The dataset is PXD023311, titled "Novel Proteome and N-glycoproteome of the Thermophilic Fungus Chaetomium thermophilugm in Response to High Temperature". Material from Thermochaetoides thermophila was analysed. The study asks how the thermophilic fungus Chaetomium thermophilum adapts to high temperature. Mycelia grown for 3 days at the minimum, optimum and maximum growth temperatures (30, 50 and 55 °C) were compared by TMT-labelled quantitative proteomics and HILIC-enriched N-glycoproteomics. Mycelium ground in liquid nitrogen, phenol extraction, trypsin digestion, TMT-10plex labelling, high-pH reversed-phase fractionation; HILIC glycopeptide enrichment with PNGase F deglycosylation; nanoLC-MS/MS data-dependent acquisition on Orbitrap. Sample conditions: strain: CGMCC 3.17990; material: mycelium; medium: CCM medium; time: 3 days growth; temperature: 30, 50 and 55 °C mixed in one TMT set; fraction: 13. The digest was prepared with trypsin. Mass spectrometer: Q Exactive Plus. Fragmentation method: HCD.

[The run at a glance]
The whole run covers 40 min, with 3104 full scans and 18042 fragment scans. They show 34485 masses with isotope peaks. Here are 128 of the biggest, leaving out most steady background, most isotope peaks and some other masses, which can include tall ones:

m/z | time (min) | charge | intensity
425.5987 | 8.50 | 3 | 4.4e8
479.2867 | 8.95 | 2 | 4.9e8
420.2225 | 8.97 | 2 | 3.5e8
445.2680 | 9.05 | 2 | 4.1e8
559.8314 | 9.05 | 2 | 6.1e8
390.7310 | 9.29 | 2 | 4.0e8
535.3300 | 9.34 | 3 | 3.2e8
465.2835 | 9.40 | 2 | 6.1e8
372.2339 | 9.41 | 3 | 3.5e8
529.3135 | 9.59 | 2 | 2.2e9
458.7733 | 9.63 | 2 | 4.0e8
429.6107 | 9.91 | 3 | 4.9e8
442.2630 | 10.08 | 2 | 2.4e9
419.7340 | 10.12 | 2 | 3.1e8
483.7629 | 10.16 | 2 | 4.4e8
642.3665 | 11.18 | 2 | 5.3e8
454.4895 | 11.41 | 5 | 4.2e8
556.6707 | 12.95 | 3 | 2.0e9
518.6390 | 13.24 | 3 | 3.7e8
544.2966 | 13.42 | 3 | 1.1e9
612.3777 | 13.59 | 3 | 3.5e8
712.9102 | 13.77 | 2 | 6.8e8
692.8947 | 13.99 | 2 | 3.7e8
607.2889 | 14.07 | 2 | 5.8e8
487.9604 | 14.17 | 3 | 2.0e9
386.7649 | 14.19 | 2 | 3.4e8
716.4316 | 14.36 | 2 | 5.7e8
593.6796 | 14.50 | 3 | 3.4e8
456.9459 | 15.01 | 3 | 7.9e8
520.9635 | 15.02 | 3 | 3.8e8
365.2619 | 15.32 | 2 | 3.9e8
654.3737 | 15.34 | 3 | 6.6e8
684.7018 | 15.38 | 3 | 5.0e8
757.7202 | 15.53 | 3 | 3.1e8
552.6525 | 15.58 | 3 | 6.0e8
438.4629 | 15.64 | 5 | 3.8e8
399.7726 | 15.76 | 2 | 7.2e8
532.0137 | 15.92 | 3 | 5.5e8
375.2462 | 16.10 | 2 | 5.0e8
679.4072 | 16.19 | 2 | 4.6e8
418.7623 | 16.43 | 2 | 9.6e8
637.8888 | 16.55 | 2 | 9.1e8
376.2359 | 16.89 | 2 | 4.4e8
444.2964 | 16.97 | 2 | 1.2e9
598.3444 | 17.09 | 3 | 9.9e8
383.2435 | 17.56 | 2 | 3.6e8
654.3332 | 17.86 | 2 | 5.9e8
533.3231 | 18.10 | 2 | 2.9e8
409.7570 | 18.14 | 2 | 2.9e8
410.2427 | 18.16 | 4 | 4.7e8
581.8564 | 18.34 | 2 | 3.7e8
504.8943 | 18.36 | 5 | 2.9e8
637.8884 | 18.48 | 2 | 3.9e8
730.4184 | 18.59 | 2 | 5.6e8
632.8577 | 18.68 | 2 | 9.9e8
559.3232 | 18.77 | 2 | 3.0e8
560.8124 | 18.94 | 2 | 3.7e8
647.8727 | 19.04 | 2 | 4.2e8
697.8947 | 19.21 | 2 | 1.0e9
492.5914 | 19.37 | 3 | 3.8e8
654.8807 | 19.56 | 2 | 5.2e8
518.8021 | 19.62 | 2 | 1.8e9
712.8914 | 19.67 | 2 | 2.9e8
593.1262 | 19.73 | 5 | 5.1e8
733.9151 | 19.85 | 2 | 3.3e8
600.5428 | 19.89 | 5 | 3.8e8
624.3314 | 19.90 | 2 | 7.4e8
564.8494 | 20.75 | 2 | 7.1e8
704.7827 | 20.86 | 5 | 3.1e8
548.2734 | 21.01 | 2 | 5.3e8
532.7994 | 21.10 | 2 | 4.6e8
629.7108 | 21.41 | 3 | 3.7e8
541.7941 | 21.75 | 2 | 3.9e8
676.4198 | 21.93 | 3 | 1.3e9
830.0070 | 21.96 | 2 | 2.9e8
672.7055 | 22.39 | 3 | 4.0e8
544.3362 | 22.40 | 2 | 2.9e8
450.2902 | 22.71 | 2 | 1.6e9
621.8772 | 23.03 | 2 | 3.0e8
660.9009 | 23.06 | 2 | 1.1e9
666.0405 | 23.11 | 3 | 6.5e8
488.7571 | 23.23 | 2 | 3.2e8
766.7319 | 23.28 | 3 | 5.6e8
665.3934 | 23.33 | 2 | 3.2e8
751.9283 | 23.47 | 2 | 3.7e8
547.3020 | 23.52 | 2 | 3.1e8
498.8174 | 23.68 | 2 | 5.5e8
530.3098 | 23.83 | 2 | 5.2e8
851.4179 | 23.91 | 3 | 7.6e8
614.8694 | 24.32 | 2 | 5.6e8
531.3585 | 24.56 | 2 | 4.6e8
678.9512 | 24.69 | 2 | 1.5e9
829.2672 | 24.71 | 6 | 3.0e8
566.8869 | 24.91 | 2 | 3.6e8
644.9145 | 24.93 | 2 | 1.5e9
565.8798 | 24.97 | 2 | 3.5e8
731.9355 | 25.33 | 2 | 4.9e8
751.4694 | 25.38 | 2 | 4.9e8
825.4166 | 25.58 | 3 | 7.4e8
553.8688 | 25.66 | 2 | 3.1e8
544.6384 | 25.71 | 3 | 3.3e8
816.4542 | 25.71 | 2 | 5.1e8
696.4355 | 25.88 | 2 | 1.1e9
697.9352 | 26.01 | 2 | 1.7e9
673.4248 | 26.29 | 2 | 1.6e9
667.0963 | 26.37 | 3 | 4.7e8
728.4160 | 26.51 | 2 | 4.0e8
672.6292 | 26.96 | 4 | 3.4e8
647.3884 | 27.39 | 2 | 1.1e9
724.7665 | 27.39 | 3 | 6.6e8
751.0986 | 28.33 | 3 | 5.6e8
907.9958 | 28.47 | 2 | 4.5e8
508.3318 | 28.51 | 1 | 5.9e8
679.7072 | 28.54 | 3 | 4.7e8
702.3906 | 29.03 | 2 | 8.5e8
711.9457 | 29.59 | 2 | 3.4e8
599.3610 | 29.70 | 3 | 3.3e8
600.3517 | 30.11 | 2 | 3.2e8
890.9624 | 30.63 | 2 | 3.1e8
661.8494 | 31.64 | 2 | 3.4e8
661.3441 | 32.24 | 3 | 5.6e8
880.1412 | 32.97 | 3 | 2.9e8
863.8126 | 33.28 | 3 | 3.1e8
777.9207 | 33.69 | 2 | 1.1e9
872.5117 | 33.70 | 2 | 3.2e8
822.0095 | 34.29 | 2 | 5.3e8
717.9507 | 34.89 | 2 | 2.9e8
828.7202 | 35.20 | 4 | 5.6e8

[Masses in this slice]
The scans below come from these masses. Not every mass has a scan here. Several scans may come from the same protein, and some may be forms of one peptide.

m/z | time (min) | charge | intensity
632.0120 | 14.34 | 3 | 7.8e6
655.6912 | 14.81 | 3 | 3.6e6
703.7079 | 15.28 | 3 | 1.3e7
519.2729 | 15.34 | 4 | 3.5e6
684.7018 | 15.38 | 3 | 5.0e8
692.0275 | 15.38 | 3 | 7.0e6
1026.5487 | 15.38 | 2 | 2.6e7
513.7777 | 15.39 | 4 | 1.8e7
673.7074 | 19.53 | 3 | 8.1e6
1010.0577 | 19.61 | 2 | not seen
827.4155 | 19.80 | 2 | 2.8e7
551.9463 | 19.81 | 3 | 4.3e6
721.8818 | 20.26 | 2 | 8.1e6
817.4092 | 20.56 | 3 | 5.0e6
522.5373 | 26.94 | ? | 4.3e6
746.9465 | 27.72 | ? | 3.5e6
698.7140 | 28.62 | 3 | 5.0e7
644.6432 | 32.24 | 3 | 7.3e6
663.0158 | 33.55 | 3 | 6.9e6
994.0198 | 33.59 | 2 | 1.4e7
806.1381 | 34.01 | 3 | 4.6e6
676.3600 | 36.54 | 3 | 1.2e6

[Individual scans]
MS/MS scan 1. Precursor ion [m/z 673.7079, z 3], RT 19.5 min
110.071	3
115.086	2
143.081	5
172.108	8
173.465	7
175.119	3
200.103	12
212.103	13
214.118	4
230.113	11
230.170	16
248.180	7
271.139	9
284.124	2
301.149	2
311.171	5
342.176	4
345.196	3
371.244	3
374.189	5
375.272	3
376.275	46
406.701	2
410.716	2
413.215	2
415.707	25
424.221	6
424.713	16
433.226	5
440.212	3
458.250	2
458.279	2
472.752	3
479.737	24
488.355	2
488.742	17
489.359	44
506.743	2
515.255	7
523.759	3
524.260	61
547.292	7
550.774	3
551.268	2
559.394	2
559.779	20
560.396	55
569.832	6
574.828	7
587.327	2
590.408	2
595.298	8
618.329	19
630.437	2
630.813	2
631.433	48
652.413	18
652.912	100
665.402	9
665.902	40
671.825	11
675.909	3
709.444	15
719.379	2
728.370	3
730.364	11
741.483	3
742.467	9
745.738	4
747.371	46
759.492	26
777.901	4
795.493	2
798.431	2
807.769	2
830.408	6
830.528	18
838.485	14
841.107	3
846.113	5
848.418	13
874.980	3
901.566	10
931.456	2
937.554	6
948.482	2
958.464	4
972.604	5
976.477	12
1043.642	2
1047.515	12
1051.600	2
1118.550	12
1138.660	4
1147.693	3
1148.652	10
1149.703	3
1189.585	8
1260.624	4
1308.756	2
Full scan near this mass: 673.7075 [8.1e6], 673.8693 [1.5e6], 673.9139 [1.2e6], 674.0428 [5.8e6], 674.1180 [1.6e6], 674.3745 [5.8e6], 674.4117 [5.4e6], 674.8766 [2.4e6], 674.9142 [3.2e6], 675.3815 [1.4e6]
Ion assignments: y1 +K[TMT6plex] at 376.275 | y2 +L at 489.359 | y3 +A at 560.396 | y4 +A at 631.433 | y5 +Q at 759.492 | y6 +A at 830.528 | y7 +A at 901.566 | y8 +A at 972.604 | y9 +A at 1043.642 | b1 +[TMT6plex]-D at 345.196 | b3 +TT at 547.292 | b4 +A at 618.329 | b5 +E at 747.371 | b6 +T at 848.418 | b7 +Q at 976.477 | b8 +A at 1047.515 | b9 +A at 1118.550 | b10 +A at 1189.585 | b11 +A at 1260.624 | y5-NH3 at 742.467 | b6-H2O at 830.408 | b7-H2O at 958.464 | a5 at 719.379 | a7 at 948.482 | AAA internal at 214.118 | QAA internal at 271.139 | TQA internal at 301.149 | QAAA internal at 342.176 | intact tag at 230.170
Match: [TMT6plex]-DTTAETQAAAAQAALK[TMT6plex]
Match probability: 99%
Could also be: nothing close
Protein: U3 small nucleolar RNA-associated protein 13 C-terminal domain-containing protein (CTHT_0065530, G0SG95, Chaetomium thermophilum)

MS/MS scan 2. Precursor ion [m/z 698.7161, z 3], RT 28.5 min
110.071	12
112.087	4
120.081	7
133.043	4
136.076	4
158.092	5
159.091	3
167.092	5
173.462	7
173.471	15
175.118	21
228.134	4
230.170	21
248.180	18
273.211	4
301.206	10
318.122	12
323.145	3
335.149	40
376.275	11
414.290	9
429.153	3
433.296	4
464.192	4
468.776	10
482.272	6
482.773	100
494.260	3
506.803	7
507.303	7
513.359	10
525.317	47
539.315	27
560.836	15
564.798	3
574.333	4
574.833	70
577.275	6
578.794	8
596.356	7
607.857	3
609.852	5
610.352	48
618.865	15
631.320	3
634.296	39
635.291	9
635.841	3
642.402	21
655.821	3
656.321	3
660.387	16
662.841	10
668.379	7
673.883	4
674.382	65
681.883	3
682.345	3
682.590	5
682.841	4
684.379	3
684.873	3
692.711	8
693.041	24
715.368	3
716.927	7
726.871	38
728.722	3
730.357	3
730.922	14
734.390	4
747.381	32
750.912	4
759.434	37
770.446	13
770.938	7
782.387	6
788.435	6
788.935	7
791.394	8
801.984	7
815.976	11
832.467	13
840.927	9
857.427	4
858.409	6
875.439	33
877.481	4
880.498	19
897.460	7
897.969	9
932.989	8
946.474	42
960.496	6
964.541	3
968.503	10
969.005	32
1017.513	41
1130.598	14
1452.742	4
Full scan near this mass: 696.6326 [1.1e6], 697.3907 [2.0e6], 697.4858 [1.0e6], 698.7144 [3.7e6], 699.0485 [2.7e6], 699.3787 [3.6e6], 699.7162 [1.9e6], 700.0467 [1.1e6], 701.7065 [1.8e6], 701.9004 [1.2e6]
Ion assignments: -
Match: unknown

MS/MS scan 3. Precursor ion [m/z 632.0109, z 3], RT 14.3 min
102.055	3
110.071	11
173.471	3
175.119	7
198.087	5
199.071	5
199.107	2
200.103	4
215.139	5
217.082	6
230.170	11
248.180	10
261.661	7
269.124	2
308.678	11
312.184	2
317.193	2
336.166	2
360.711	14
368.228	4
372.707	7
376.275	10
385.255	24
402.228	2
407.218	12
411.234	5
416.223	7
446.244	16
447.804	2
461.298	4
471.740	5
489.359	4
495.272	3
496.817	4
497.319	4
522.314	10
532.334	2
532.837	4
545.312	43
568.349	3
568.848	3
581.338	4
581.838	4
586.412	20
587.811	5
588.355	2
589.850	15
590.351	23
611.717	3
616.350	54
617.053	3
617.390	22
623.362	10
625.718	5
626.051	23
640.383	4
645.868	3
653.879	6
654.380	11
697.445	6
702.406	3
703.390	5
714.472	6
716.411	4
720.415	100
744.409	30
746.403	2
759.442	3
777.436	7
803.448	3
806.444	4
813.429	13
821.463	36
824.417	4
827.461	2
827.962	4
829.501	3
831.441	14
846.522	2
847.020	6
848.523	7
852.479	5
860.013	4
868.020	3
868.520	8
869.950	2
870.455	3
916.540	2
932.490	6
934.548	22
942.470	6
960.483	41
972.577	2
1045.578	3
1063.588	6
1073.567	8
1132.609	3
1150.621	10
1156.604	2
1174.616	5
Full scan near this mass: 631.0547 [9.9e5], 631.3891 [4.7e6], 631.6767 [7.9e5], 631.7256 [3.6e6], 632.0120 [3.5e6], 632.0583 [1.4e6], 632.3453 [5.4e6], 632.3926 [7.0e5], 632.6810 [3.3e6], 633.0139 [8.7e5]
Ion assignments: y1 +R at 175.119 | y3 +PI at 385.255 | y4 +H at 522.314 | y4++ at 261.661 | y5 +T at 623.362 | y5++ at 312.184 | y6 +P at 720.415 | y6++ at 360.711 | y7 +T at 821.463 | y7++ at 411.234 | y8 +L at 934.548 | y9 +E at 1063.588 | y10 +S at 1150.621 | b2 +[TMT6plex]-TD at 446.244 | b3 +V at 545.312 | b4 +A at 616.350 | b5 +Q at 744.409 | b6 +S at 831.441 | b7 +E at 960.483 | b8 +L at 1073.567 | b9 +T at 1174.616 | y3-NH3 at 368.228 | y6-H2O at 702.406 | y6-NH3 at 703.390 | y7-H2O at 803.448 | y7-H2O++ at 402.228 | y8-H2O at 916.540 | y9-H2O at 1045.578 | y10-H2O at 1132.609 | b6-H2O at 813.429 | b7-H2O at 942.470 | b9-H2O at 1156.604 | a4 at 588.355 | a5 at 716.411 | a7 at 932.490 | SE-H2O internal at 199.071 | TP internal at 199.107 | AQ internal at 200.103 | LT internal at 215.139 | SE internal at 217.082 | PTH internal at 336.166 | E immonium at 102.055 | H immonium at 110.071 | intact tag at 230.170
Match: [TMT6plex]-TDVAQSELTPTHPIR
Match probability: 99%
Could also be: nothing close
Protein: 14-3-3 domain-containing protein (CTHT_0054160, G0SBN0, Chaetomium thermophilum)

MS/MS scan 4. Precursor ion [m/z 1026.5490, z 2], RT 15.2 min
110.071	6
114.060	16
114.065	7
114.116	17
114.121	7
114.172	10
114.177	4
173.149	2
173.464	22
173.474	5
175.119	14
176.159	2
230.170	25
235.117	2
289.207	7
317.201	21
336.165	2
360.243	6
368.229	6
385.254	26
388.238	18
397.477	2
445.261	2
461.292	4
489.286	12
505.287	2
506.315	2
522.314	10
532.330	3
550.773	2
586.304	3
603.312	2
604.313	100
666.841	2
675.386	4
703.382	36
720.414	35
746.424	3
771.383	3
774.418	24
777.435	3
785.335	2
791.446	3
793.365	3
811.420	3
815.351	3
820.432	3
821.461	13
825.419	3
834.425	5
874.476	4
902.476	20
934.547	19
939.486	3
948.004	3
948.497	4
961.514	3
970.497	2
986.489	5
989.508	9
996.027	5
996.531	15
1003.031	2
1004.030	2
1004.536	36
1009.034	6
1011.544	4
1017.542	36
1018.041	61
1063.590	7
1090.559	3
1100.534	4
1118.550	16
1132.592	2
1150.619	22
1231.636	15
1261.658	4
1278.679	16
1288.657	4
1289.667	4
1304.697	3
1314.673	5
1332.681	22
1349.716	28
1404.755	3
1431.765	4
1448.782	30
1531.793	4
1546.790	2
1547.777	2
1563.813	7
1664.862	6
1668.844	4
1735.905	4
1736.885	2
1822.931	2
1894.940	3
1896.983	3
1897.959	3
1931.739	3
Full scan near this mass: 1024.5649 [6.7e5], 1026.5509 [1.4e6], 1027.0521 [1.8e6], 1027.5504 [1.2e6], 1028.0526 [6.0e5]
Compared with scan 3, this peptide measures about 158.07 Da heavier. Recurring here: that scan's y1, y3, y4, y6, y7, y8, y9 and y10. Shifted by that mass: that scan's b2 to 604.313 (b4 here), b3 to 703.382 (b5 here), b4 to 774.418 (b6 here), b5 to 902.476 (b7 here), b6 to 989.508 (b8 here).
Ion assignments: y1 +R at 175.119 | y3 +PI at 385.254 | y4 +H at 522.314 | y6 +PT at 720.414 | y7 +T at 821.461 | y8 +L at 934.547 | y9 +E at 1063.590 | y10 +S at 1150.619 | y11 +Q at 1278.679 | y12 +A at 1349.716 | y13 +V at 1448.782 | y14 +D at 1563.813 | y15 +T at 1664.862 | y16 +A at 1735.905 | b1 +[TMT6plex]-S at 317.201 | b2 +A at 388.238 | b3 +T at 489.286 | b4 +D at 604.313 | b5 +V at 703.382 | b6 +A at 774.418 | b7 +Q at 902.476 | b8 +S at 989.508 | b9 +E at 1118.550 | b10 +L at 1231.636 | b11 +T at 1332.681 | b14++ +PTH at 834.425 | b16++ +PI at 939.486 | y3-NH3 at 368.229 | y4-NH3 at 505.287 | y11-NH3 at 1261.658 | y13-NH3 at 1431.765 | y14-NH3 at 1546.790 | b4-H2O at 586.304 | b9-H2O at 1100.534 | b11-H2O at 1314.673 | b14-H2O++ at 825.419 | a1 at 289.207 | a2 at 360.243 | a3 at 461.292 | a5 at 675.386 | a6 at 746.424 | a7 at 874.476 | a8 at 961.514 | a9 at 1090.559 | precursor-H2O++ at 1017.542 | precursor-NH3++ at 1018.041 | HP internal at 235.117 | PTH internal at 336.165 | H immonium at 110.071 | intact tag at 230.170
Match: [TMT6plex]-SATDVAQSELTPTHPIR
Match probability: 99%
Could also be: nothing close
Protein: 14-3-3 domain-containing protein (CTHT_0054160, G0SBN0, Chaetomium thermophilum)

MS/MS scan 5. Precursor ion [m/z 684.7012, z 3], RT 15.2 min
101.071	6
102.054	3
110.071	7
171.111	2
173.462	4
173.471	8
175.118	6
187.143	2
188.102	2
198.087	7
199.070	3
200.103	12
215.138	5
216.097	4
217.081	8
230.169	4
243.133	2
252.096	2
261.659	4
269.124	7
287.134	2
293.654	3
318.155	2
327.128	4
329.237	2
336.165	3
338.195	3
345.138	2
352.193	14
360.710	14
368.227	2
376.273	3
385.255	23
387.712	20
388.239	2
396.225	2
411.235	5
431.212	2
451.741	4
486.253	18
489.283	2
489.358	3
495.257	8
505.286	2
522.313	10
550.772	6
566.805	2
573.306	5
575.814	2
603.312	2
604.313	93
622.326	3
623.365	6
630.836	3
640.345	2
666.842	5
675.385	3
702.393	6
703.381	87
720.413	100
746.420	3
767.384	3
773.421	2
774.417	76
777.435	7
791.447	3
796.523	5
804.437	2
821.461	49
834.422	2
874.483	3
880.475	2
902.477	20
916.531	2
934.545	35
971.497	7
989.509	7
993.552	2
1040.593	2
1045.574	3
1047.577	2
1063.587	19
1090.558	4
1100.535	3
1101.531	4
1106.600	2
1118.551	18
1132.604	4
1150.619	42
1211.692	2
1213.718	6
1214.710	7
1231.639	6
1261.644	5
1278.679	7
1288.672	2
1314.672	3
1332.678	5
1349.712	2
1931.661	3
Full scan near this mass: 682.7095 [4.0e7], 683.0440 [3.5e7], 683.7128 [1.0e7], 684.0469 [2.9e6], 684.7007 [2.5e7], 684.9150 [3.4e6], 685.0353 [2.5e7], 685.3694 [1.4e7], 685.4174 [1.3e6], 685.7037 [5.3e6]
The same neutral mass as scan 4, at another charge and at about the same time. The peaks in common include scan 4's y4, y6, y7, y8, y9, y10, y11 and y12.
Ion assignments: y1 +R at 175.118 | y3 +PI at 385.255 | y4 +H at 522.313 | y4++ at 261.659 | y5 +T at 623.365 | y6 +P at 720.413 | y6++ at 360.710 | y7 +T at 821.461 | y7++ at 411.235 | y8 +L at 934.545 | y9 +E at 1063.587 | y10 +S at 1150.619 | y10++ at 575.814 | y11 +Q at 1278.679 | y12 +A at 1349.712 | b2 +[TMT6plex]-SA at 388.239 | b3 +T at 489.283 | b4 +D at 604.313 | b5 +V at 703.381 | b6 +A at 774.417 | b7 +Q at 902.477 | b8 +S at 989.509 | b9 +E at 1118.551 | b10 +L at 1231.639 | b11 +T at 1332.678 | b14++ +PTH at 834.422 | y3-NH3 at 368.227 | y4-NH3 at 505.286 | y6-NH3++ at 352.193 | y7-NH3 at 804.437 | y8-H2O at 916.531 | y9-H2O at 1045.574 | y10-H2O at 1132.604 | y10-H2O++ at 566.805 | y11-NH3 at 1261.644 | y11-H2O++ at 630.836 | y12-NH3++ at 666.842 | b8-H2O at 971.497 | b9-H2O at 1100.535 | b9-NH3 at 1101.531 | b11-H2O at 1314.672 | a5 at 675.385 | a6 at 746.420 | a7 at 874.483 | a9 at 1090.558 | VA internal at 171.111 | LT-CO internal at 187.143 | QS-CO internal at 188.102 | QS-H2O internal at 198.087 | TD-H2O internal at 199.070 | AQ internal at 200.103 | LT internal at 215.138 | QS internal at 216.097 | TD internal at 217.081 | EL internal at 243.133 | AQS-H2O internal at 269.124 | AQS internal at 287.134 | PTH-H2O internal at 318.155 | QSE-H2O internal at 327.128 | PTH internal at 336.165 | QSE internal at 345.138 | SELT internal at 431.212 | Q immonium at 101.071 | E immonium at 102.054 | H immonium at 110.071 | intact tag at 230.169
Match: [TMT6plex]-SATDVAQSELTPTHPIR
Match probability: 99%
Could also be: nothing close
Protein: 14-3-3 domain-containing protein (CTHT_0054160, G0SBN0, Chaetomium thermophilum)
Further peaks fit a co-eluting peptide: [TMT6plex]-VEDGHILK[TMT6plex] [z=2] - y1 at 376.273 | y2 at 489.358 | b3 at 573.306 | b5 at 767.384 | y5 at 796.523 | b6 at 880.475 | b7 at 993.552 | y7 at 1040.593

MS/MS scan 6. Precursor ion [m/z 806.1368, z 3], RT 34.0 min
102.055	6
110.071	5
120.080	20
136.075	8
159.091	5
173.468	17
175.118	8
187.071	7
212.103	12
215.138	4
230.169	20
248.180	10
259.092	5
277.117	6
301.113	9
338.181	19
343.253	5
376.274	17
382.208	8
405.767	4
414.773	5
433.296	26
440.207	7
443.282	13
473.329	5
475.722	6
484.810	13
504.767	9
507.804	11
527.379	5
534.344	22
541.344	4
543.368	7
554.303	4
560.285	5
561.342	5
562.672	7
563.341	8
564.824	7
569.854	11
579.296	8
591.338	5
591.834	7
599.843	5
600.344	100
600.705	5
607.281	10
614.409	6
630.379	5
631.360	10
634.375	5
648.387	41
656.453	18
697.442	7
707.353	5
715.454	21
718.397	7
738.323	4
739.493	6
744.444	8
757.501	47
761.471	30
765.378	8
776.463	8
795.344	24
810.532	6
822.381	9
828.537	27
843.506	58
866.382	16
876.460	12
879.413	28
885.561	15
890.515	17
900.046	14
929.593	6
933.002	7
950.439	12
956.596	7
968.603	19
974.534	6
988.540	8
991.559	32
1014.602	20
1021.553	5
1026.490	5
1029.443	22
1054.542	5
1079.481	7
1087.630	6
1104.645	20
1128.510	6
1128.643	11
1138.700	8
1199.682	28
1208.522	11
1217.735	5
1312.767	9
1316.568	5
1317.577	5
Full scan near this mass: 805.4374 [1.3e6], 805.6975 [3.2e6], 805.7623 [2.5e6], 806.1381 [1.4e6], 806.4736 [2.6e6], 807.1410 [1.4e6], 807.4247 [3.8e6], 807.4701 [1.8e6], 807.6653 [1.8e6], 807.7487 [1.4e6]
Ion assignments: y1 +K[TMT6plex] at 376.274 | y2 +G at 433.296 | y3 +T at 534.344 | y4 +N at 648.387 | y5 +L at 761.471 | y6 +E at 890.515 | y7 +T at 991.559 | y8 +L at 1104.645 | y9 +I at 1217.735 | b1 +[TMT6plex]-I at 343.253 | b3 +LA at 527.379 | b4 +S at 614.409 | b5 +T at 715.454 | b6 +L at 828.537 | b7 +G at 885.561 | b8 +E at 1014.602 | b9 +N at 1128.643 | b10 +A at 1199.682 | b11 +I at 1312.767 | y4-H2O at 630.379 | y4-NH3 at 631.360 | y5-NH3 at 744.444 | y7-NH3 at 974.534 | b5-H2O at 697.442 | b6-H2O at 810.532 | GEN internal at 301.113 | E immonium at 102.055 | intact tag at 230.169
Match: [TMT6plex]-ILASTLGENAILTELNTGK[TMT6plex]
Match probability: 99%
Could also be: nothing close
Protein: U3 small nucleolar RNA-associated protein 13 C-terminal domain-containing protein (CTHT_0065530, G0SG95, Chaetomium thermophilum)

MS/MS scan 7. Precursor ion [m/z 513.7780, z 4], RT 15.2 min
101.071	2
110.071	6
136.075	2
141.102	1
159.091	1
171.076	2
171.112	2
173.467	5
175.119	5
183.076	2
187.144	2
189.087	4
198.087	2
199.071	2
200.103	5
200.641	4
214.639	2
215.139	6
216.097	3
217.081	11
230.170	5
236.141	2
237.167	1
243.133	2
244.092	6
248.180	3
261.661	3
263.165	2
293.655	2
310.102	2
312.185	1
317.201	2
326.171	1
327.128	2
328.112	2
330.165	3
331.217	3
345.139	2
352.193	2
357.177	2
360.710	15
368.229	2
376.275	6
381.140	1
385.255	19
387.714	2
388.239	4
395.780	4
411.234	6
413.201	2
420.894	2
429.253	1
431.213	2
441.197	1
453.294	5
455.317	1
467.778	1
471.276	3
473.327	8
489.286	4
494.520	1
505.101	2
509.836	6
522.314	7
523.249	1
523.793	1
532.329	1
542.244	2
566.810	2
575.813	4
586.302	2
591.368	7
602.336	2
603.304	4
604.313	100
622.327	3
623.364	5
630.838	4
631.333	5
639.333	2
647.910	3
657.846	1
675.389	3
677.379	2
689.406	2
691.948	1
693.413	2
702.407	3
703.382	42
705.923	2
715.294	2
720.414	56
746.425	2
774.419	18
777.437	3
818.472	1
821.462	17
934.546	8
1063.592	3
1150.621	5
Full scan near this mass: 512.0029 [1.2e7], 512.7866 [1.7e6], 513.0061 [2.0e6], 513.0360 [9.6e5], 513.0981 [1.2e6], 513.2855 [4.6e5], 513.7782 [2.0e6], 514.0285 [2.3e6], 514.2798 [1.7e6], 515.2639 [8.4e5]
Same neutral mass as scan 4, in a different charge state and at about the same time. Shared peaks include that scan's y1, y3, y4, y6, y7, y8, y9 and y10.
Ion assignments: y1 +R at 175.119 | y3 +PI at 385.255 | y4 +H at 522.314 | y4++ at 261.661 | y5 +T at 623.364 | y5++ at 312.185 | y6 +P at 720.414 | y6++ at 360.710 | y7 +T at 821.462 | y7++ at 411.234 | y8 +L at 934.546 | y8++ at 467.778 | y9 +E at 1063.592 | y10 +S at 1150.621 | y10++ at 575.813 | b1 +[TMT6plex]-S at 317.201 | b2 +A at 388.239 | b3 +T at 489.286 | b4 +D at 604.313 | b5 +V at 703.382 | b6 +A at 774.419 | y3-NH3 at 368.229 | y6-H2O at 702.407 | y10-H2O++ at 566.810 | y11-H2O++ at 630.838 | y11-NH3++ at 631.333 | b3-H2O at 471.276 | b4-H2O at 586.302 | a5 at 675.389 | a6 at 746.425 | VA internal at 171.112 | LT-CO internal at 187.144 | TD-CO internal at 189.087 | QS-H2O internal at 198.087 | TD-H2O internal at 199.071 | AQ internal at 200.103 | LT internal at 215.139 | QS internal at 216.097 | TD internal at 217.081 | EL internal at 243.133 | QSE-H2O internal at 327.128 | SEL internal at 330.165 | QSE internal at 345.139 | SELT internal at 431.213 | Q immonium at 101.071 | H immonium at 110.071 | intact tag at 230.170
Match: [TMT6plex]-SATDVAQSELTPTHPIR
Match probability: 99%
Could also be: nothing close
Protein: 14-3-3 domain-containing protein (CTHT_0054160, G0SBN0, Chaetomium thermophilum)

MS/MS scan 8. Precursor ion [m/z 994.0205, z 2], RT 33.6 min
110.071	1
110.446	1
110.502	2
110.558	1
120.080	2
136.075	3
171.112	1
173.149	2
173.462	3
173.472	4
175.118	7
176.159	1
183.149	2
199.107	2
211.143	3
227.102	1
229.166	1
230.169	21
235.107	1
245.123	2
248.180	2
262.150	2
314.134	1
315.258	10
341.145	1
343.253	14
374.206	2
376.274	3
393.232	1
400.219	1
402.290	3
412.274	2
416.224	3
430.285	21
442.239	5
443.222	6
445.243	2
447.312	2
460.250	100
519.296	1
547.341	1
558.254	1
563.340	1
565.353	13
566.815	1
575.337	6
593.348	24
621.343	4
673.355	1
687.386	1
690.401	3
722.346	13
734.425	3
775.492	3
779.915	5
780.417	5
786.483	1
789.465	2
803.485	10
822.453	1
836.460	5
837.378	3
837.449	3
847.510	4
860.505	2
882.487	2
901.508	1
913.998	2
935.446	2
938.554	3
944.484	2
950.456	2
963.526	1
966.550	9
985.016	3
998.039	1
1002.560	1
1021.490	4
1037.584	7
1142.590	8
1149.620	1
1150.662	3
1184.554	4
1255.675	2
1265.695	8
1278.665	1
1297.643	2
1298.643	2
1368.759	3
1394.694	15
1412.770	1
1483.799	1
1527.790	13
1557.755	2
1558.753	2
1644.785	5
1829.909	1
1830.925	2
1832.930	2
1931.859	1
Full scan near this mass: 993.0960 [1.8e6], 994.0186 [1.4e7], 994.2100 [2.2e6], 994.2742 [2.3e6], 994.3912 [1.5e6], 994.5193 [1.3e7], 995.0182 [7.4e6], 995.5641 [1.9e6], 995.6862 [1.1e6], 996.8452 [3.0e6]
Ion assignments: y1 +R at 175.118 | y2 +S at 262.150 | y4 +PT at 460.250 | y6 +FD at 722.346 | y7 +D at 837.378 | y8 +L at 950.456 | y9 +A at 1021.490 | y10 +Y at 1184.554 | y11 +L at 1297.643 | y12 +P at 1394.694 | y13 +Y at 1557.755 | y14 +S at 1644.785 | b1 +[TMT6plex]-L at 343.253 | b2 +S at 430.285 | b3 +Y at 593.348 | b4 +P at 690.401 | b5 +L at 803.485 | b6 +Y at 966.550 | b7 +A at 1037.584 | b8 +L at 1150.662 | b9 +D at 1265.695 | b10 +F at 1412.770 | b11 +D at 1527.790 | y2-NH3 at 245.123 | y4-H2O at 442.239 | y4-NH3 at 443.222 | y5-NH3 at 558.254 | b2-H2O at 412.274 | b3-H2O at 575.337 | a1 at 315.258 | a2 at 402.290 | a3 at 565.353 | a5 at 775.492 | a6 at 938.554 | precursor-H2O++ at 985.016 | PT-CO internal at 171.112 | PL-CO internal at 183.149 | PT internal at 199.107 | PL internal at 211.143 | YA internal at 235.107 | DPT internal at 314.134 | YPL internal at 374.206 | PLYA internal at 445.243 | PLYALD internal at 673.355 | F immonium at 120.080 | Y immonium at 136.075 | intact tag at 230.169 | y11 13C at 1298.643 | y13 13C at 1558.753
Match: [TMT6plex]-LSYPLYALDFDPTSR
Match probability: 99%
Could also be: nothing close
Protein: Guanine nucleotide-exchange factor SEC12 (CTHT_0024240, G0S5B7, Chaetomium thermophilum)

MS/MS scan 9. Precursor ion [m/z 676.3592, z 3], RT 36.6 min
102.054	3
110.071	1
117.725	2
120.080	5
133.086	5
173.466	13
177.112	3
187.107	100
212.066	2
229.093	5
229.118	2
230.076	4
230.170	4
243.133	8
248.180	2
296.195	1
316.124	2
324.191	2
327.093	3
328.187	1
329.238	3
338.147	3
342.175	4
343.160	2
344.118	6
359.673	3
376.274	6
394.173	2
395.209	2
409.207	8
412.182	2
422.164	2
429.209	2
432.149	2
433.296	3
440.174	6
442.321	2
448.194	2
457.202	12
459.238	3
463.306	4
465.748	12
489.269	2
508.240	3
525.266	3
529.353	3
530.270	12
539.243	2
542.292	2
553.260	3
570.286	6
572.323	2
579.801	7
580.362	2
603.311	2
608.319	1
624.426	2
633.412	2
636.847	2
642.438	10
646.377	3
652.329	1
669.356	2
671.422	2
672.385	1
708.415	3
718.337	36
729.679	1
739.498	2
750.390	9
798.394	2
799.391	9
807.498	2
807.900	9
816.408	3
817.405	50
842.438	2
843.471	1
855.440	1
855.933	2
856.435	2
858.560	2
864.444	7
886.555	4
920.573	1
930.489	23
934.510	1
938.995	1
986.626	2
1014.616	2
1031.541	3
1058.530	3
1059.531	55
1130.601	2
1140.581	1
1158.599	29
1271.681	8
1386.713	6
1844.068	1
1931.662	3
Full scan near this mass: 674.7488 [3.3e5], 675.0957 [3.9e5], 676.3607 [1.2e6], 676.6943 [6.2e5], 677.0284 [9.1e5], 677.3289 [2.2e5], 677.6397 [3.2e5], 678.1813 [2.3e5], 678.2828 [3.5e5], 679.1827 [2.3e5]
Ion assignments: y2 +PA at 187.107 | b1 +[TMT6plex]-V at 329.238 | b2 +C[Carbamidomethyl] at 489.269 | b3 +N at 603.311 | b4 +D at 718.337 | b5 +V at 817.405 | b6 +L at 930.489 | b7 +E at 1059.531 | b8 +V at 1158.599 | b9 +L at 1271.681 | b10 +D at 1386.713 | b5-H2O at 799.391 | b8-H2O at 1140.581 | a7 at 1031.541 | a8 at 1130.601 | NN internal at 229.093 | EV internal at 229.118 | ND internal at 230.076 | LE internal at 243.133 | DVL internal at 328.187 | NNL internal at 342.175 | LDN internal at 343.160 | DNN internal at 344.118 | LDNN internal at 457.202 | E immonium at 102.054 | intact tag at 230.170
Match: [TMT6plex]-VC[Carbamidomethyl]NDVLEVLDNNLIPA
Match probability: 99%
Could also be: nothing close
Protein: 14-3-3 domain-containing protein (CTHT_0054160, G0SBN0, Chaetomium thermophilum)

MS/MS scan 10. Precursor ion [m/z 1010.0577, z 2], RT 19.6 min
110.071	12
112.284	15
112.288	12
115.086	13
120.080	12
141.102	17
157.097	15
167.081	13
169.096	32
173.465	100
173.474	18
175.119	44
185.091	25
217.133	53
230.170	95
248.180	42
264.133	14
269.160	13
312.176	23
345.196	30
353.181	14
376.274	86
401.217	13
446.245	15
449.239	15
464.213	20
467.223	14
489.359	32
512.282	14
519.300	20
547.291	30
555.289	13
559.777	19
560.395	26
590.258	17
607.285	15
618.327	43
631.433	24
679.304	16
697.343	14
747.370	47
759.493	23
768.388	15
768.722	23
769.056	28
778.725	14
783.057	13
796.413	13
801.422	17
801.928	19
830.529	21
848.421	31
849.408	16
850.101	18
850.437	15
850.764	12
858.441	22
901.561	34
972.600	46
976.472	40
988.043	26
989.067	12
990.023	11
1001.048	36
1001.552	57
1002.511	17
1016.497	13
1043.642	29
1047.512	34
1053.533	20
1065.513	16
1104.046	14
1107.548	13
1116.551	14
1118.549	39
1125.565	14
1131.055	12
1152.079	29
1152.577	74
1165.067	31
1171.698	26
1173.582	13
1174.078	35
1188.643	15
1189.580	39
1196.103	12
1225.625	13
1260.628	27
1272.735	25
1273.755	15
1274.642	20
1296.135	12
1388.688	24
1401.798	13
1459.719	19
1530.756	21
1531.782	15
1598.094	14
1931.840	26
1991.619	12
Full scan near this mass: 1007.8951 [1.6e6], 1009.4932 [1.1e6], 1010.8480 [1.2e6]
The same neutral mass as scan 1, in a different charge state and at about the same time. Shared peaks include scan 1's y2, y3, y4, y5, y6, y7, y8 and y9.
Ion assignments: y1 +K[TMT6plex] at 376.274 | y2 +L at 489.359 | y3 +A at 560.395 | y4 +A at 631.433 | y5 +Q at 759.493 | y6 +A at 830.529 | y7 +A at 901.561 | y8 +A at 972.600 | y9 +A at 1043.642 | y10 +Q at 1171.698 | y11 +T at 1272.735 | y12 +E at 1401.798 | b1 +[TMT6plex]-D at 345.196 | b2 +T at 446.245 | b3 +T at 547.291 | b4 +A at 618.327 | b5 +E at 747.370 | b6 +T at 848.421 | b7 +Q at 976.472 | b8 +A at 1047.512 | b9 +A at 1118.549 | b10 +A at 1189.580 | b11 +A at 1260.628 | b12 +Q at 1388.688 | b13 +A at 1459.719 | b14 +A at 1530.756 | a3 at 519.300 | precursor-H2O++ at 1001.048 | precursor-NH3++ at 1001.552 | intact tag at 230.170
Match: [TMT6plex]-DTTAETQAAAAQAALK[TMT6plex]
Match probability: 99%
Could also be: nothing close
Protein: U3 small nucleolar RNA-associated protein 13 C-terminal domain-containing protein (CTHT_0065530, G0SG95, Chaetomium thermophilum)

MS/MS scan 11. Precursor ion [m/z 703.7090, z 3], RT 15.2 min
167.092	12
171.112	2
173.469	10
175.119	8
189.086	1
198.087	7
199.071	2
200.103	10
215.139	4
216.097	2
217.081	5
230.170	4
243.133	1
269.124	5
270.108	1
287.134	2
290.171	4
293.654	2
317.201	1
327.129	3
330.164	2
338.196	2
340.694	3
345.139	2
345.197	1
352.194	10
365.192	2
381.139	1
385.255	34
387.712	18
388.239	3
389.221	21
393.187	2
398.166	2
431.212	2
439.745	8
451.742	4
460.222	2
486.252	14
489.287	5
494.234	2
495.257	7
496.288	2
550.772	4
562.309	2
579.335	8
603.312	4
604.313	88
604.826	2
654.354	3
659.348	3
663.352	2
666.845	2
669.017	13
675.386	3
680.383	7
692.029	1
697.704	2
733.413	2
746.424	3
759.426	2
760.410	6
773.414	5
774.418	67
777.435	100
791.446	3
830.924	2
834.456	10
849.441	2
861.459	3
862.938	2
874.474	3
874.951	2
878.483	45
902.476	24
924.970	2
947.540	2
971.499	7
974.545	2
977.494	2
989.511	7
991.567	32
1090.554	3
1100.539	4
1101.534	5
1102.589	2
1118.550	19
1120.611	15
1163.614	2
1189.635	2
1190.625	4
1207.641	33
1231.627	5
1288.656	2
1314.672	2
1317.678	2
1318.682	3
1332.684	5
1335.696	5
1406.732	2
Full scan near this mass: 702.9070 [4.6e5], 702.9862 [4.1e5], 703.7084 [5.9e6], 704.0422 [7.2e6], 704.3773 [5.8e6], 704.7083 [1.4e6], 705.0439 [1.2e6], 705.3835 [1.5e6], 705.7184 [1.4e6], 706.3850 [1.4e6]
Against scan 4, this peptide measures about 57.02 Da heavier. The peaks in common include that scan's b6, b7, b8, b9, b10, b11, y1 and y3. Shifted by that mass, divided by the ion's charge: that scan's b14++ to 862.938, y4 to 579.335, y6 to 777.435, y7 to 878.483, y8 to 991.567.
Ion assignments: y1 +R at 175.119 | y3 +PI at 385.255 | y4 +H[Carbamidomethyl] at 579.335 | y4++ at 290.171 | y5 +T at 680.383 | y5++ at 340.694 | y6 +P at 777.435 | y6++ at 389.221 | y7 +T at 878.483 | y7++ at 439.745 | y8 +L at 991.567 | y8++ at 496.288 | y9 +E at 1120.611 | y10 +S at 1207.641 | y11 +Q at 1335.696 | y12 +A at 1406.732 | b1 +[TMT6plex]-S at 317.201 | b2 +A at 388.239 | b3 +T at 489.287 | b4 +D at 604.313 | b6 +VA at 774.418 | b7 +Q at 902.476 | b8 +S at 989.511 | b9 +E at 1118.550 | b10 +L at 1231.627 | b11 +T at 1332.684 | b14++ +PTH[Carbamidomethyl] at 862.938 | y4-NH3 at 562.309 | y5-NH3 at 663.352 | y6-H2O at 759.426 | y6-NH3 at 760.410 | y8-NH3 at 974.545 | y9-H2O at 1102.589 | y10-H2O at 1189.635 | y10-NH3 at 1190.625 | y11-H2O at 1317.678 | y11-NH3 at 1318.682 | y11-H2O++ at 659.348 | b8-H2O at 971.499 | b9-H2O at 1100.539 | b9-NH3 at 1101.534 | b11-H2O at 1314.672 | a6 at 746.424 | a9 at 1090.554 | precursor-H2O+++ at 697.704 | VA internal at 171.112 | TD-CO internal at 189.086 | QS-H2O internal at 198.087 | TD-H2O internal at 199.071 | AQ internal at 200.103 | LT internal at 215.139 | QS internal at 216.097 | TD internal at 217.081 | EL internal at 243.133 | AQS-H2O internal at 269.124 | AQS internal at 287.134 | QSE-H2O internal at 327.129 | SEL internal at 330.164 | QSE internal at 345.139 | PTH[Carbamidomethyl] internal at 393.187 | SELT internal at 431.212 | TPTH[Carbamidomethyl] internal at 494.234 | intact tag at 230.170
Match: [TMT6plex]-SATDVAQSELTPTH[Carbamidomethyl]PIR
Match probability: 90%
Could also be: nothing close
Protein: 14-3-3 domain-containing protein (CTHT_0054160, G0SBN0, Chaetomium thermophilum)

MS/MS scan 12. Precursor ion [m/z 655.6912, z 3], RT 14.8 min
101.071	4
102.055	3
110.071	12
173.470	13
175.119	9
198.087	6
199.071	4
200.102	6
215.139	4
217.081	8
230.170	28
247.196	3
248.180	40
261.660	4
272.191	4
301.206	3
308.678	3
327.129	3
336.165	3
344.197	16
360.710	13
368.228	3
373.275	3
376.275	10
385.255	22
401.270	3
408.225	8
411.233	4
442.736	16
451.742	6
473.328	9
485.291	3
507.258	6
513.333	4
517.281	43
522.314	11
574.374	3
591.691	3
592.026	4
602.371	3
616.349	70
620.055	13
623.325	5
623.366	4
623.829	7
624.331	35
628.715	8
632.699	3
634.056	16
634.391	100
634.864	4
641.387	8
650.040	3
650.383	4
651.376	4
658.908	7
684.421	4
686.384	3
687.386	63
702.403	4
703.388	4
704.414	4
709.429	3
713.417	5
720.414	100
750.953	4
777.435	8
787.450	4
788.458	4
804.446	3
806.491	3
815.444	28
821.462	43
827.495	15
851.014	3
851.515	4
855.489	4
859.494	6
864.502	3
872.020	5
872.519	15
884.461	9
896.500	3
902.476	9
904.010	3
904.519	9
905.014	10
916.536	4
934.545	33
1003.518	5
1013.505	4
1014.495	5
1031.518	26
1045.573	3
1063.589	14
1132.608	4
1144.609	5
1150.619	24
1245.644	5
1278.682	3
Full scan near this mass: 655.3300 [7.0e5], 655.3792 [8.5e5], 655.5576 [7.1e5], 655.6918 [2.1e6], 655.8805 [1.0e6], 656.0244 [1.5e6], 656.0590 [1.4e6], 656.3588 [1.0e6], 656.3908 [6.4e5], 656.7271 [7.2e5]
Against scan 3, this peptide measures about 71.04 Da heavier. The peaks in common include that scan's y5, y6, y6++, y7, y7++, y8, y9 and y10. Moved by the same mass: that scan's b2 to 517.281 (b3 here), b3 to 616.349 (b4 here), b4 to 687.386 (b5 here), b5 to 815.444 (b6 here), b6 to 902.476 (b7 here).
Ion assignments: y1 +R at 175.119 | y3 +PI at 385.255 | y4 +H at 522.314 | y4++ at 261.660 | y5 +T at 623.366 | y6 +P at 720.414 | y6++ at 360.710 | y7 +T at 821.462 | y7++ at 411.233 | y8 +L at 934.545 | y9 +E at 1063.589 | y10 +S at 1150.619 | y11 +Q at 1278.682 | b1 +[TMT6plex]-A at 301.206 | b3 +TD at 517.281 | b4 +V at 616.349 | b5 +A at 687.386 | b6 +Q at 815.444 | b7 +S at 902.476 | b8 +E at 1031.518 | b9 +L at 1144.609 | b10 +T at 1245.644 | y3-NH3 at 368.228 | y6-H2O at 702.403 | y6-NH3 at 703.388 | y8-H2O at 916.536 | y9-H2O at 1045.573 | y10-H2O at 1132.608 | b7-H2O at 884.461 | b8-H2O at 1013.505 | b8-NH3 at 1014.495 | a6 at 787.450 | a8 at 1003.518 | TD-H2O internal at 199.071 | AQ internal at 200.102 | LT internal at 215.139 | TD internal at 217.081 | PTH internal at 336.165 | Q immonium at 101.071 | E immonium at 102.055 | H immonium at 110.071 | intact tag at 230.170 | a6 13C at 788.458
Match: [TMT6plex]-ATDVAQSELTPTHPIR
Match probability: 99%
Could also be: nothing close
Protein: 14-3-3 domain-containing protein (CTHT_0054160, G0SBN0, Chaetomium thermophilum)

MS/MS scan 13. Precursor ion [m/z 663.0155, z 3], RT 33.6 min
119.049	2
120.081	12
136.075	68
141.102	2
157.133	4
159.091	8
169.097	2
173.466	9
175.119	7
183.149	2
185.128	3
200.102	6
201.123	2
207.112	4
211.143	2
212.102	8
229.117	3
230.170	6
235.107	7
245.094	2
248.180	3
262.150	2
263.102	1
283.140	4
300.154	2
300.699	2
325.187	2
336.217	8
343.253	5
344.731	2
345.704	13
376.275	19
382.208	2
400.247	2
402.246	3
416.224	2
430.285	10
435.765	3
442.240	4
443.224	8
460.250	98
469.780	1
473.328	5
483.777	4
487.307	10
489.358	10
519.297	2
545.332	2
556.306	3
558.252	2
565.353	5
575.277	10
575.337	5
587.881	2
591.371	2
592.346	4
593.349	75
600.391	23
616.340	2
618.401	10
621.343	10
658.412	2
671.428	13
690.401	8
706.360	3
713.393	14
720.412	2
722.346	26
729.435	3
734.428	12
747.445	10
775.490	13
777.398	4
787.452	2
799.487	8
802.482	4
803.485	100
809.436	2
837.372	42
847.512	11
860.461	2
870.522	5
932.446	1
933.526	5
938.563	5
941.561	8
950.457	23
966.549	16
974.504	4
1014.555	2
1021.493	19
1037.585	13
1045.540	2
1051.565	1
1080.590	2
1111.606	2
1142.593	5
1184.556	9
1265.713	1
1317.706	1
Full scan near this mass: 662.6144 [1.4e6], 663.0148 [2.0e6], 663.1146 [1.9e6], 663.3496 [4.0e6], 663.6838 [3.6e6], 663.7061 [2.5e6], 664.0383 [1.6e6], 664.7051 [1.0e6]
Same neutral mass as scan 8, in a different charge state and at about the same time. Recurring here: that scan's y1, y2, y4, y6, y7, y8, y9 and y10.
Ion assignments: y1 +R at 175.119 | y2 +S at 262.150 | y4 +PT at 460.250 | y5 +D at 575.277 | y6 +F at 722.346 | y7 +D at 837.372 | y8 +L at 950.457 | y9 +A at 1021.493 | y10 +Y at 1184.556 | b1 +[TMT6plex]-L at 343.253 | b2 +S at 430.285 | b3 +Y at 593.349 | b4 +P at 690.401 | b5 +L at 803.485 | b6 +Y at 966.549 | b7 +A at 1037.585 | y4-H2O at 442.240 | y4-NH3 at 443.224 | y5-NH3 at 558.252 | y8-H2O at 932.446 | b3-H2O at 575.337 | a3 at 565.353 | a5 at 775.490 | AL-CO internal at 157.133 | PL-CO internal at 183.149 | AL internal at 185.128 | LD-CO internal at 201.123 | YA-CO internal at 207.112 | PL internal at 211.143 | LD internal at 229.117 | YA internal at 235.107 | DF internal at 263.102 | ALD internal at 300.154 | F immonium at 120.081 | Y immonium at 136.075 | intact tag at 230.170
Match: [TMT6plex]-LSYPLYALDFDPTSR
Match probability: 99%
Could also be: nothing close
Protein: Guanine nucleotide-exchange factor SEC12 (CTHT_0024240, G0S5B7, Chaetomium thermophilum)
Further peaks fit a co-eluting peptide: [TMT6plex]-SGILAQAAPNIGPM[Oxidation]FWEEIK[TMT6plex] [z=4] - y1 at 376.275 | b3 at 487.307 | y2 at 489.358 | b4 at 600.391 | y3 at 618.401 | b5 at 671.428 | y4 at 747.445 | b6 at 799.487 | b7 at 870.522 | y5 at 933.526 | b8 at 941.561 | y6 at 1080.590

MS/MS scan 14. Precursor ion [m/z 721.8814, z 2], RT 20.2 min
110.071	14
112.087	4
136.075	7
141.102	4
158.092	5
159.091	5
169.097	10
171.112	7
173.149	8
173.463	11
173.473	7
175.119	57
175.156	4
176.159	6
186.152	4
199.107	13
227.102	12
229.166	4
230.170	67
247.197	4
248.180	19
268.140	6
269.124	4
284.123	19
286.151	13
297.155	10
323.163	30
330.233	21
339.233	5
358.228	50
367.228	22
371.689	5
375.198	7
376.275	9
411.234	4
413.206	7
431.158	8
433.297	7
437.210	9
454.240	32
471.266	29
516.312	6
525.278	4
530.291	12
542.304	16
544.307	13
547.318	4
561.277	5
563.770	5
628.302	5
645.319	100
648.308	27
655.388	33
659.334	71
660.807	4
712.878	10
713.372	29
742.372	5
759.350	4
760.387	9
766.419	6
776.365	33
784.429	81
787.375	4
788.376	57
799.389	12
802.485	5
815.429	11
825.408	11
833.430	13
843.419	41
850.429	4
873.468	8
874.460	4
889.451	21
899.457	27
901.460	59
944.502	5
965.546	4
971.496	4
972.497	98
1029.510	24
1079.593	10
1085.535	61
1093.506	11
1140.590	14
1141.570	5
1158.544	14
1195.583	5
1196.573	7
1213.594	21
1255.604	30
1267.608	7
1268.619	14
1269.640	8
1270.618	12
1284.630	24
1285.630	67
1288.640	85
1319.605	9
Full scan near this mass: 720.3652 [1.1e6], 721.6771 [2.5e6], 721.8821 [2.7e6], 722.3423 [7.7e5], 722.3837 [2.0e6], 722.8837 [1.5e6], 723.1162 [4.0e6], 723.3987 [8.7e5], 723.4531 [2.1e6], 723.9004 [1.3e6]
Ion assignments: y1 +R at 175.119 | y4 +PAQ at 471.266 | y5 +A at 542.304 | y6 +L at 655.388 | y7 +E at 784.429 | y8 +D at 899.457 | y9 +W at 1085.535 | b1 +[TMT6plex]-Q at 358.228 | b2 +W at 544.307 | b3 +D at 659.334 | b4 +E at 788.376 | b5 +L at 901.460 | b6 +A at 972.497 | b8 +PA at 1140.590 | y1-NH3 at 158.092 | y2-NH3 at 286.151 | y4-NH3 at 454.240 | y5-NH3 at 525.278 | y7-H2O at 766.419 | a1 at 330.233 | a2 at 516.312 | a5 at 873.468 | a6 at 944.502 | precursor-H2O++ at 712.878 | precursor-NH3++ at 713.372 | AP-CO internal at 141.102 | AP internal at 169.097 | PAQ internal at 297.155 | WDE internal at 431.158 | R-NH3 immonium at 112.087 | W immonium at 159.091 | intact tag at 230.170
Match: [TMT6plex]-QWDELAPAQR
Match probability: 99%
Could also be: nothing close
Protein: Guanine nucleotide-exchange factor SEC12 (CTHT_0024240, G0S5B7, Chaetomium thermophilum)
Further peaks fit a co-eluting peptide: [TMT6plex]-HYDPTPEGM[Oxidation]IQSWAER [z=3] - y3 at 375.198 | b2 at 530.291 | y4 at 561.277 | b3 at 645.319 | y5 at 648.308 | b4 at 742.372 | y6 at 776.365 | b5 at 843.419 | y7 at 889.451 | y9 at 1093.506 | y11 at 1319.605

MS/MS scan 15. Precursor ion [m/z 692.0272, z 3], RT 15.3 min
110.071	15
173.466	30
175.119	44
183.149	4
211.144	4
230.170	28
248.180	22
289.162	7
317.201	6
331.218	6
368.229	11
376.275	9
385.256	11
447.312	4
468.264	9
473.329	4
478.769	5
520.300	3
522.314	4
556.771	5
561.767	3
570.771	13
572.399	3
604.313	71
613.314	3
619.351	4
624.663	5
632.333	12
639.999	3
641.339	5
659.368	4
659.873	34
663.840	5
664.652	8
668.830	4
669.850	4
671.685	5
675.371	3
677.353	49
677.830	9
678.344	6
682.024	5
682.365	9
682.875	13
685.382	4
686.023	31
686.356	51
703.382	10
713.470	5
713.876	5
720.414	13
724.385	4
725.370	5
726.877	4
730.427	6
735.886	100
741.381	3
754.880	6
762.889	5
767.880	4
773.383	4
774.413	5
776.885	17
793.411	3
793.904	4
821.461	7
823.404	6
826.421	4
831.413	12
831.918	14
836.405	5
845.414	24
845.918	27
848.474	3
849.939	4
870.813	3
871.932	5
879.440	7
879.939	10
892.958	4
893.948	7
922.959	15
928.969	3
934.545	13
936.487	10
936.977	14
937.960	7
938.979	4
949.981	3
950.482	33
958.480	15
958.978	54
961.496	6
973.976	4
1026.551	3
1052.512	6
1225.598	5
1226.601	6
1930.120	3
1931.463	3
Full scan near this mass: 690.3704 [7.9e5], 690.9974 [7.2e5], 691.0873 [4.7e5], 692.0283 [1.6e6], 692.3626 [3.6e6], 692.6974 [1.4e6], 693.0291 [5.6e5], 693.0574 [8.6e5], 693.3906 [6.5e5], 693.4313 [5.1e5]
Against scan 4, the neutral mass is about 21.98 Da heavier. Shared peaks include that scan's b5, b6, y1, y3, y4, y6, y7 and y8. Moved by the same mass, divided by the ion's charge: that scan's b14++ to 845.414, b16++ to 950.482.
Ion assignments: y1 +R at 175.119 | y3 +PI at 385.256 | y4 +H at 522.314 | y6 +PT at 720.414 | y7 +T at 821.461 | y8 +L at 934.545 | y12++ at 686.356 | y13++ +V at 735.886 | y16++ +ATD at 879.440 | b1 +[TMT6plex]-S at 317.201 | b4 +ATD at 604.313 | b5 +V at 703.382 | b6 +A at 774.413 | b14++ at 845.414 | b15++ +P at 893.948 | b16++ +I at 950.482 | y3-NH3 at 368.229 | y12-H2O++ at 677.353 | y13-H2O++ at 726.877 | b14-H2O++ at 836.405 | precursor-H2O+++ at 686.023 | PI-CO internal at 183.149 | PI internal at 211.144 | H immonium at 110.071 | intact tag at 230.170 | b14++ 13C at 845.918 | y16++ 13C at 879.939
Match: [TMT6plex]-SATDVAQSELTPTHPIR and a sodium ion in place of a proton (+21.982 Da), position not fixed by the fragments
Match probability: 90%
Could also be: nothing close
Protein: 14-3-3 domain-containing protein (CTHT_0054160, G0SBN0, Chaetomium thermophilum)

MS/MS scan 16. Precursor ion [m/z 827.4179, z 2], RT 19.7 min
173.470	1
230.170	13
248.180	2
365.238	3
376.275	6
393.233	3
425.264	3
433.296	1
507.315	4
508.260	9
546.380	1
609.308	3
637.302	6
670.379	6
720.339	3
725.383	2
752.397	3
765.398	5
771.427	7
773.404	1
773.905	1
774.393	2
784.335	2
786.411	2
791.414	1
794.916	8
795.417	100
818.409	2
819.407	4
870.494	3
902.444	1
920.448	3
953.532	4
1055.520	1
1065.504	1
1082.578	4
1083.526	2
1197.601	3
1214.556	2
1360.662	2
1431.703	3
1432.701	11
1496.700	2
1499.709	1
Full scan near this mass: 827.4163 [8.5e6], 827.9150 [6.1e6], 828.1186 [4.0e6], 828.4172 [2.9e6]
Ion assignments: y1 +K[TMT6plex] at 376.275 | y2 +M at 507.315 | y3 +Y at 670.379 | y4 +T at 771.427 | y5 +V at 870.494 | b1 +[TMT6plex]-Y at 393.233 | b2 +D at 508.260 | b3 +E at 637.302 | b4 +M[Oxidation] at 784.335 | y6-CH4SO at 953.532 | y7-CH4SO at 1082.578 | y8-CH4SO at 1197.601 | b4-CH4SO at 720.339 | b5-CH4SO at 819.407 | b8-CH4SO at 1214.556 | a1 at 365.238 | a3 at 609.308 | precursor-CH4SO++ at 795.417 | precursor-H2O++ at 818.409 | intact tag at 230.170
Match: [TMT6plex]-YDEM[Oxidation]VTYMK[TMT6plex]
Match probability: 99%
Could also be: nothing close
Protein: 14-3-3 domain-containing protein (CTHT_0054160, G0SBN0, Chaetomium thermophilum)

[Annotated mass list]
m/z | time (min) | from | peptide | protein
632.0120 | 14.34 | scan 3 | [TMT6plex]-TDVAQSELTPTHPIR | 14-3-3 domain-containing protein (G0SBN0)
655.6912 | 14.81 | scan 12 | [TMT6plex]-ATDVAQSELTPTHPIR | 14-3-3 domain-containing protein (G0SBN0)
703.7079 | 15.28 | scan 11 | [TMT6plex]-SATDVAQSELTPTH[Carbamidomethyl]PIR | 14-3-3 domain-containing protein (G0SBN0)
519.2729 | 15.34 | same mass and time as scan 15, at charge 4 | [TMT6plex]-SATDVAQSELTPTHPIR and a sodium ion in place of a proton (+21.982 Da), position not fixed by the fragments | 14-3-3 domain-containing protein (G0SBN0)
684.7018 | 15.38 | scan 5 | [TMT6plex]-SATDVAQSELTPTHPIR | 14-3-3 domain-containing protein (G0SBN0)
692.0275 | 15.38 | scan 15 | [TMT6plex]-SATDVAQSELTPTHPIR + a sodium ion in place of a proton (+21.982 Da) (site open) | 14-3-3 domain-containing protein (G0SBN0)
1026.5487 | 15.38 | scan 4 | [TMT6plex]-SATDVAQSELTPTHPIR | 14-3-3 domain-containing protein (G0SBN0)
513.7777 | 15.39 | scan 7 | [TMT6plex]-SATDVAQSELTPTHPIR | 14-3-3 domain-containing protein (G0SBN0)
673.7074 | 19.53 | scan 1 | [TMT6plex]-DTTAETQAAAAQAALK[TMT6plex] | U3 small nucleolar RNA-associated protein 13 C-terminal domain-containing protein (G0SG95)
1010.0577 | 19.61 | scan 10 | [TMT6plex]-DTTAETQAAAAQAALK[TMT6plex] | U3 small nucleolar RNA-associated protein 13 C-terminal domain-containing protein (G0SG95)
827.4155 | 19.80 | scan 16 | [TMT6plex]-YDEM[Oxidation]VTYMK[TMT6plex] | 14-3-3 domain-containing protein (G0SBN0)
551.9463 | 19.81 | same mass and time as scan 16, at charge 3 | [TMT6plex]-YDEM[Oxidation]VTYMK[TMT6plex] | 14-3-3 domain-containing protein (G0SBN0)
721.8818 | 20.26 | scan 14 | [TMT6plex]-QWDELAPAQR | Guanine nucleotide-exchange factor SEC12 (G0S5B7)
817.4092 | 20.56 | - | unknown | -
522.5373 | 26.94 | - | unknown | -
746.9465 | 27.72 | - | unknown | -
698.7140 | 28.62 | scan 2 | unknown | -
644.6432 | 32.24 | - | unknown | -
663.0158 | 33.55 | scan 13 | [TMT6plex]-LSYPLYALDFDPTSR | Guanine nucleotide-exchange factor SEC12 (G0S5B7)
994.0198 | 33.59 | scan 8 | [TMT6plex]-LSYPLYALDFDPTSR | Guanine nucleotide-exchange factor SEC12 (G0S5B7)
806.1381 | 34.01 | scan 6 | [TMT6plex]-ILASTLGENAILTELNTGK[TMT6plex] | U3 small nucleolar RNA-associated protein 13 C-terminal domain-containing protein (G0SG95)
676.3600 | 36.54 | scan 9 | [TMT6plex]-VC[Carbamidomethyl]NDVLEVLDNNLIPA | 14-3-3 domain-containing protein (G0SBN0)

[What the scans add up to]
- Scans 1, 6 and 10: 2 peptides of U3 small nucleolar RNA-associated protein 13 C-terminal domain-containing protein (CTHT_0065530, G0SG95, Chaetomium thermophilum). These scans cover residues 34-52 and 722-737 of its 912 residues.
- Scans 3, 4, 5, 7, 9, 11, 12, 15 and 16: 5 peptides of 14-3-3 domain-containing protein (CTHT_0054160, G0SBN0, Chaetomium thermophilum). These scans cover residues 21-29, 97-112 and 155-171 of its 269 residues.
- Scans 8, 13 and 14: 2 peptides of Guanine nucleotide-exchange factor SEC12 (CTHT_0024240, G0S5B7, Chaetomium thermophilum). These scans cover residues 10-24 and 581-590 of its 629 residues.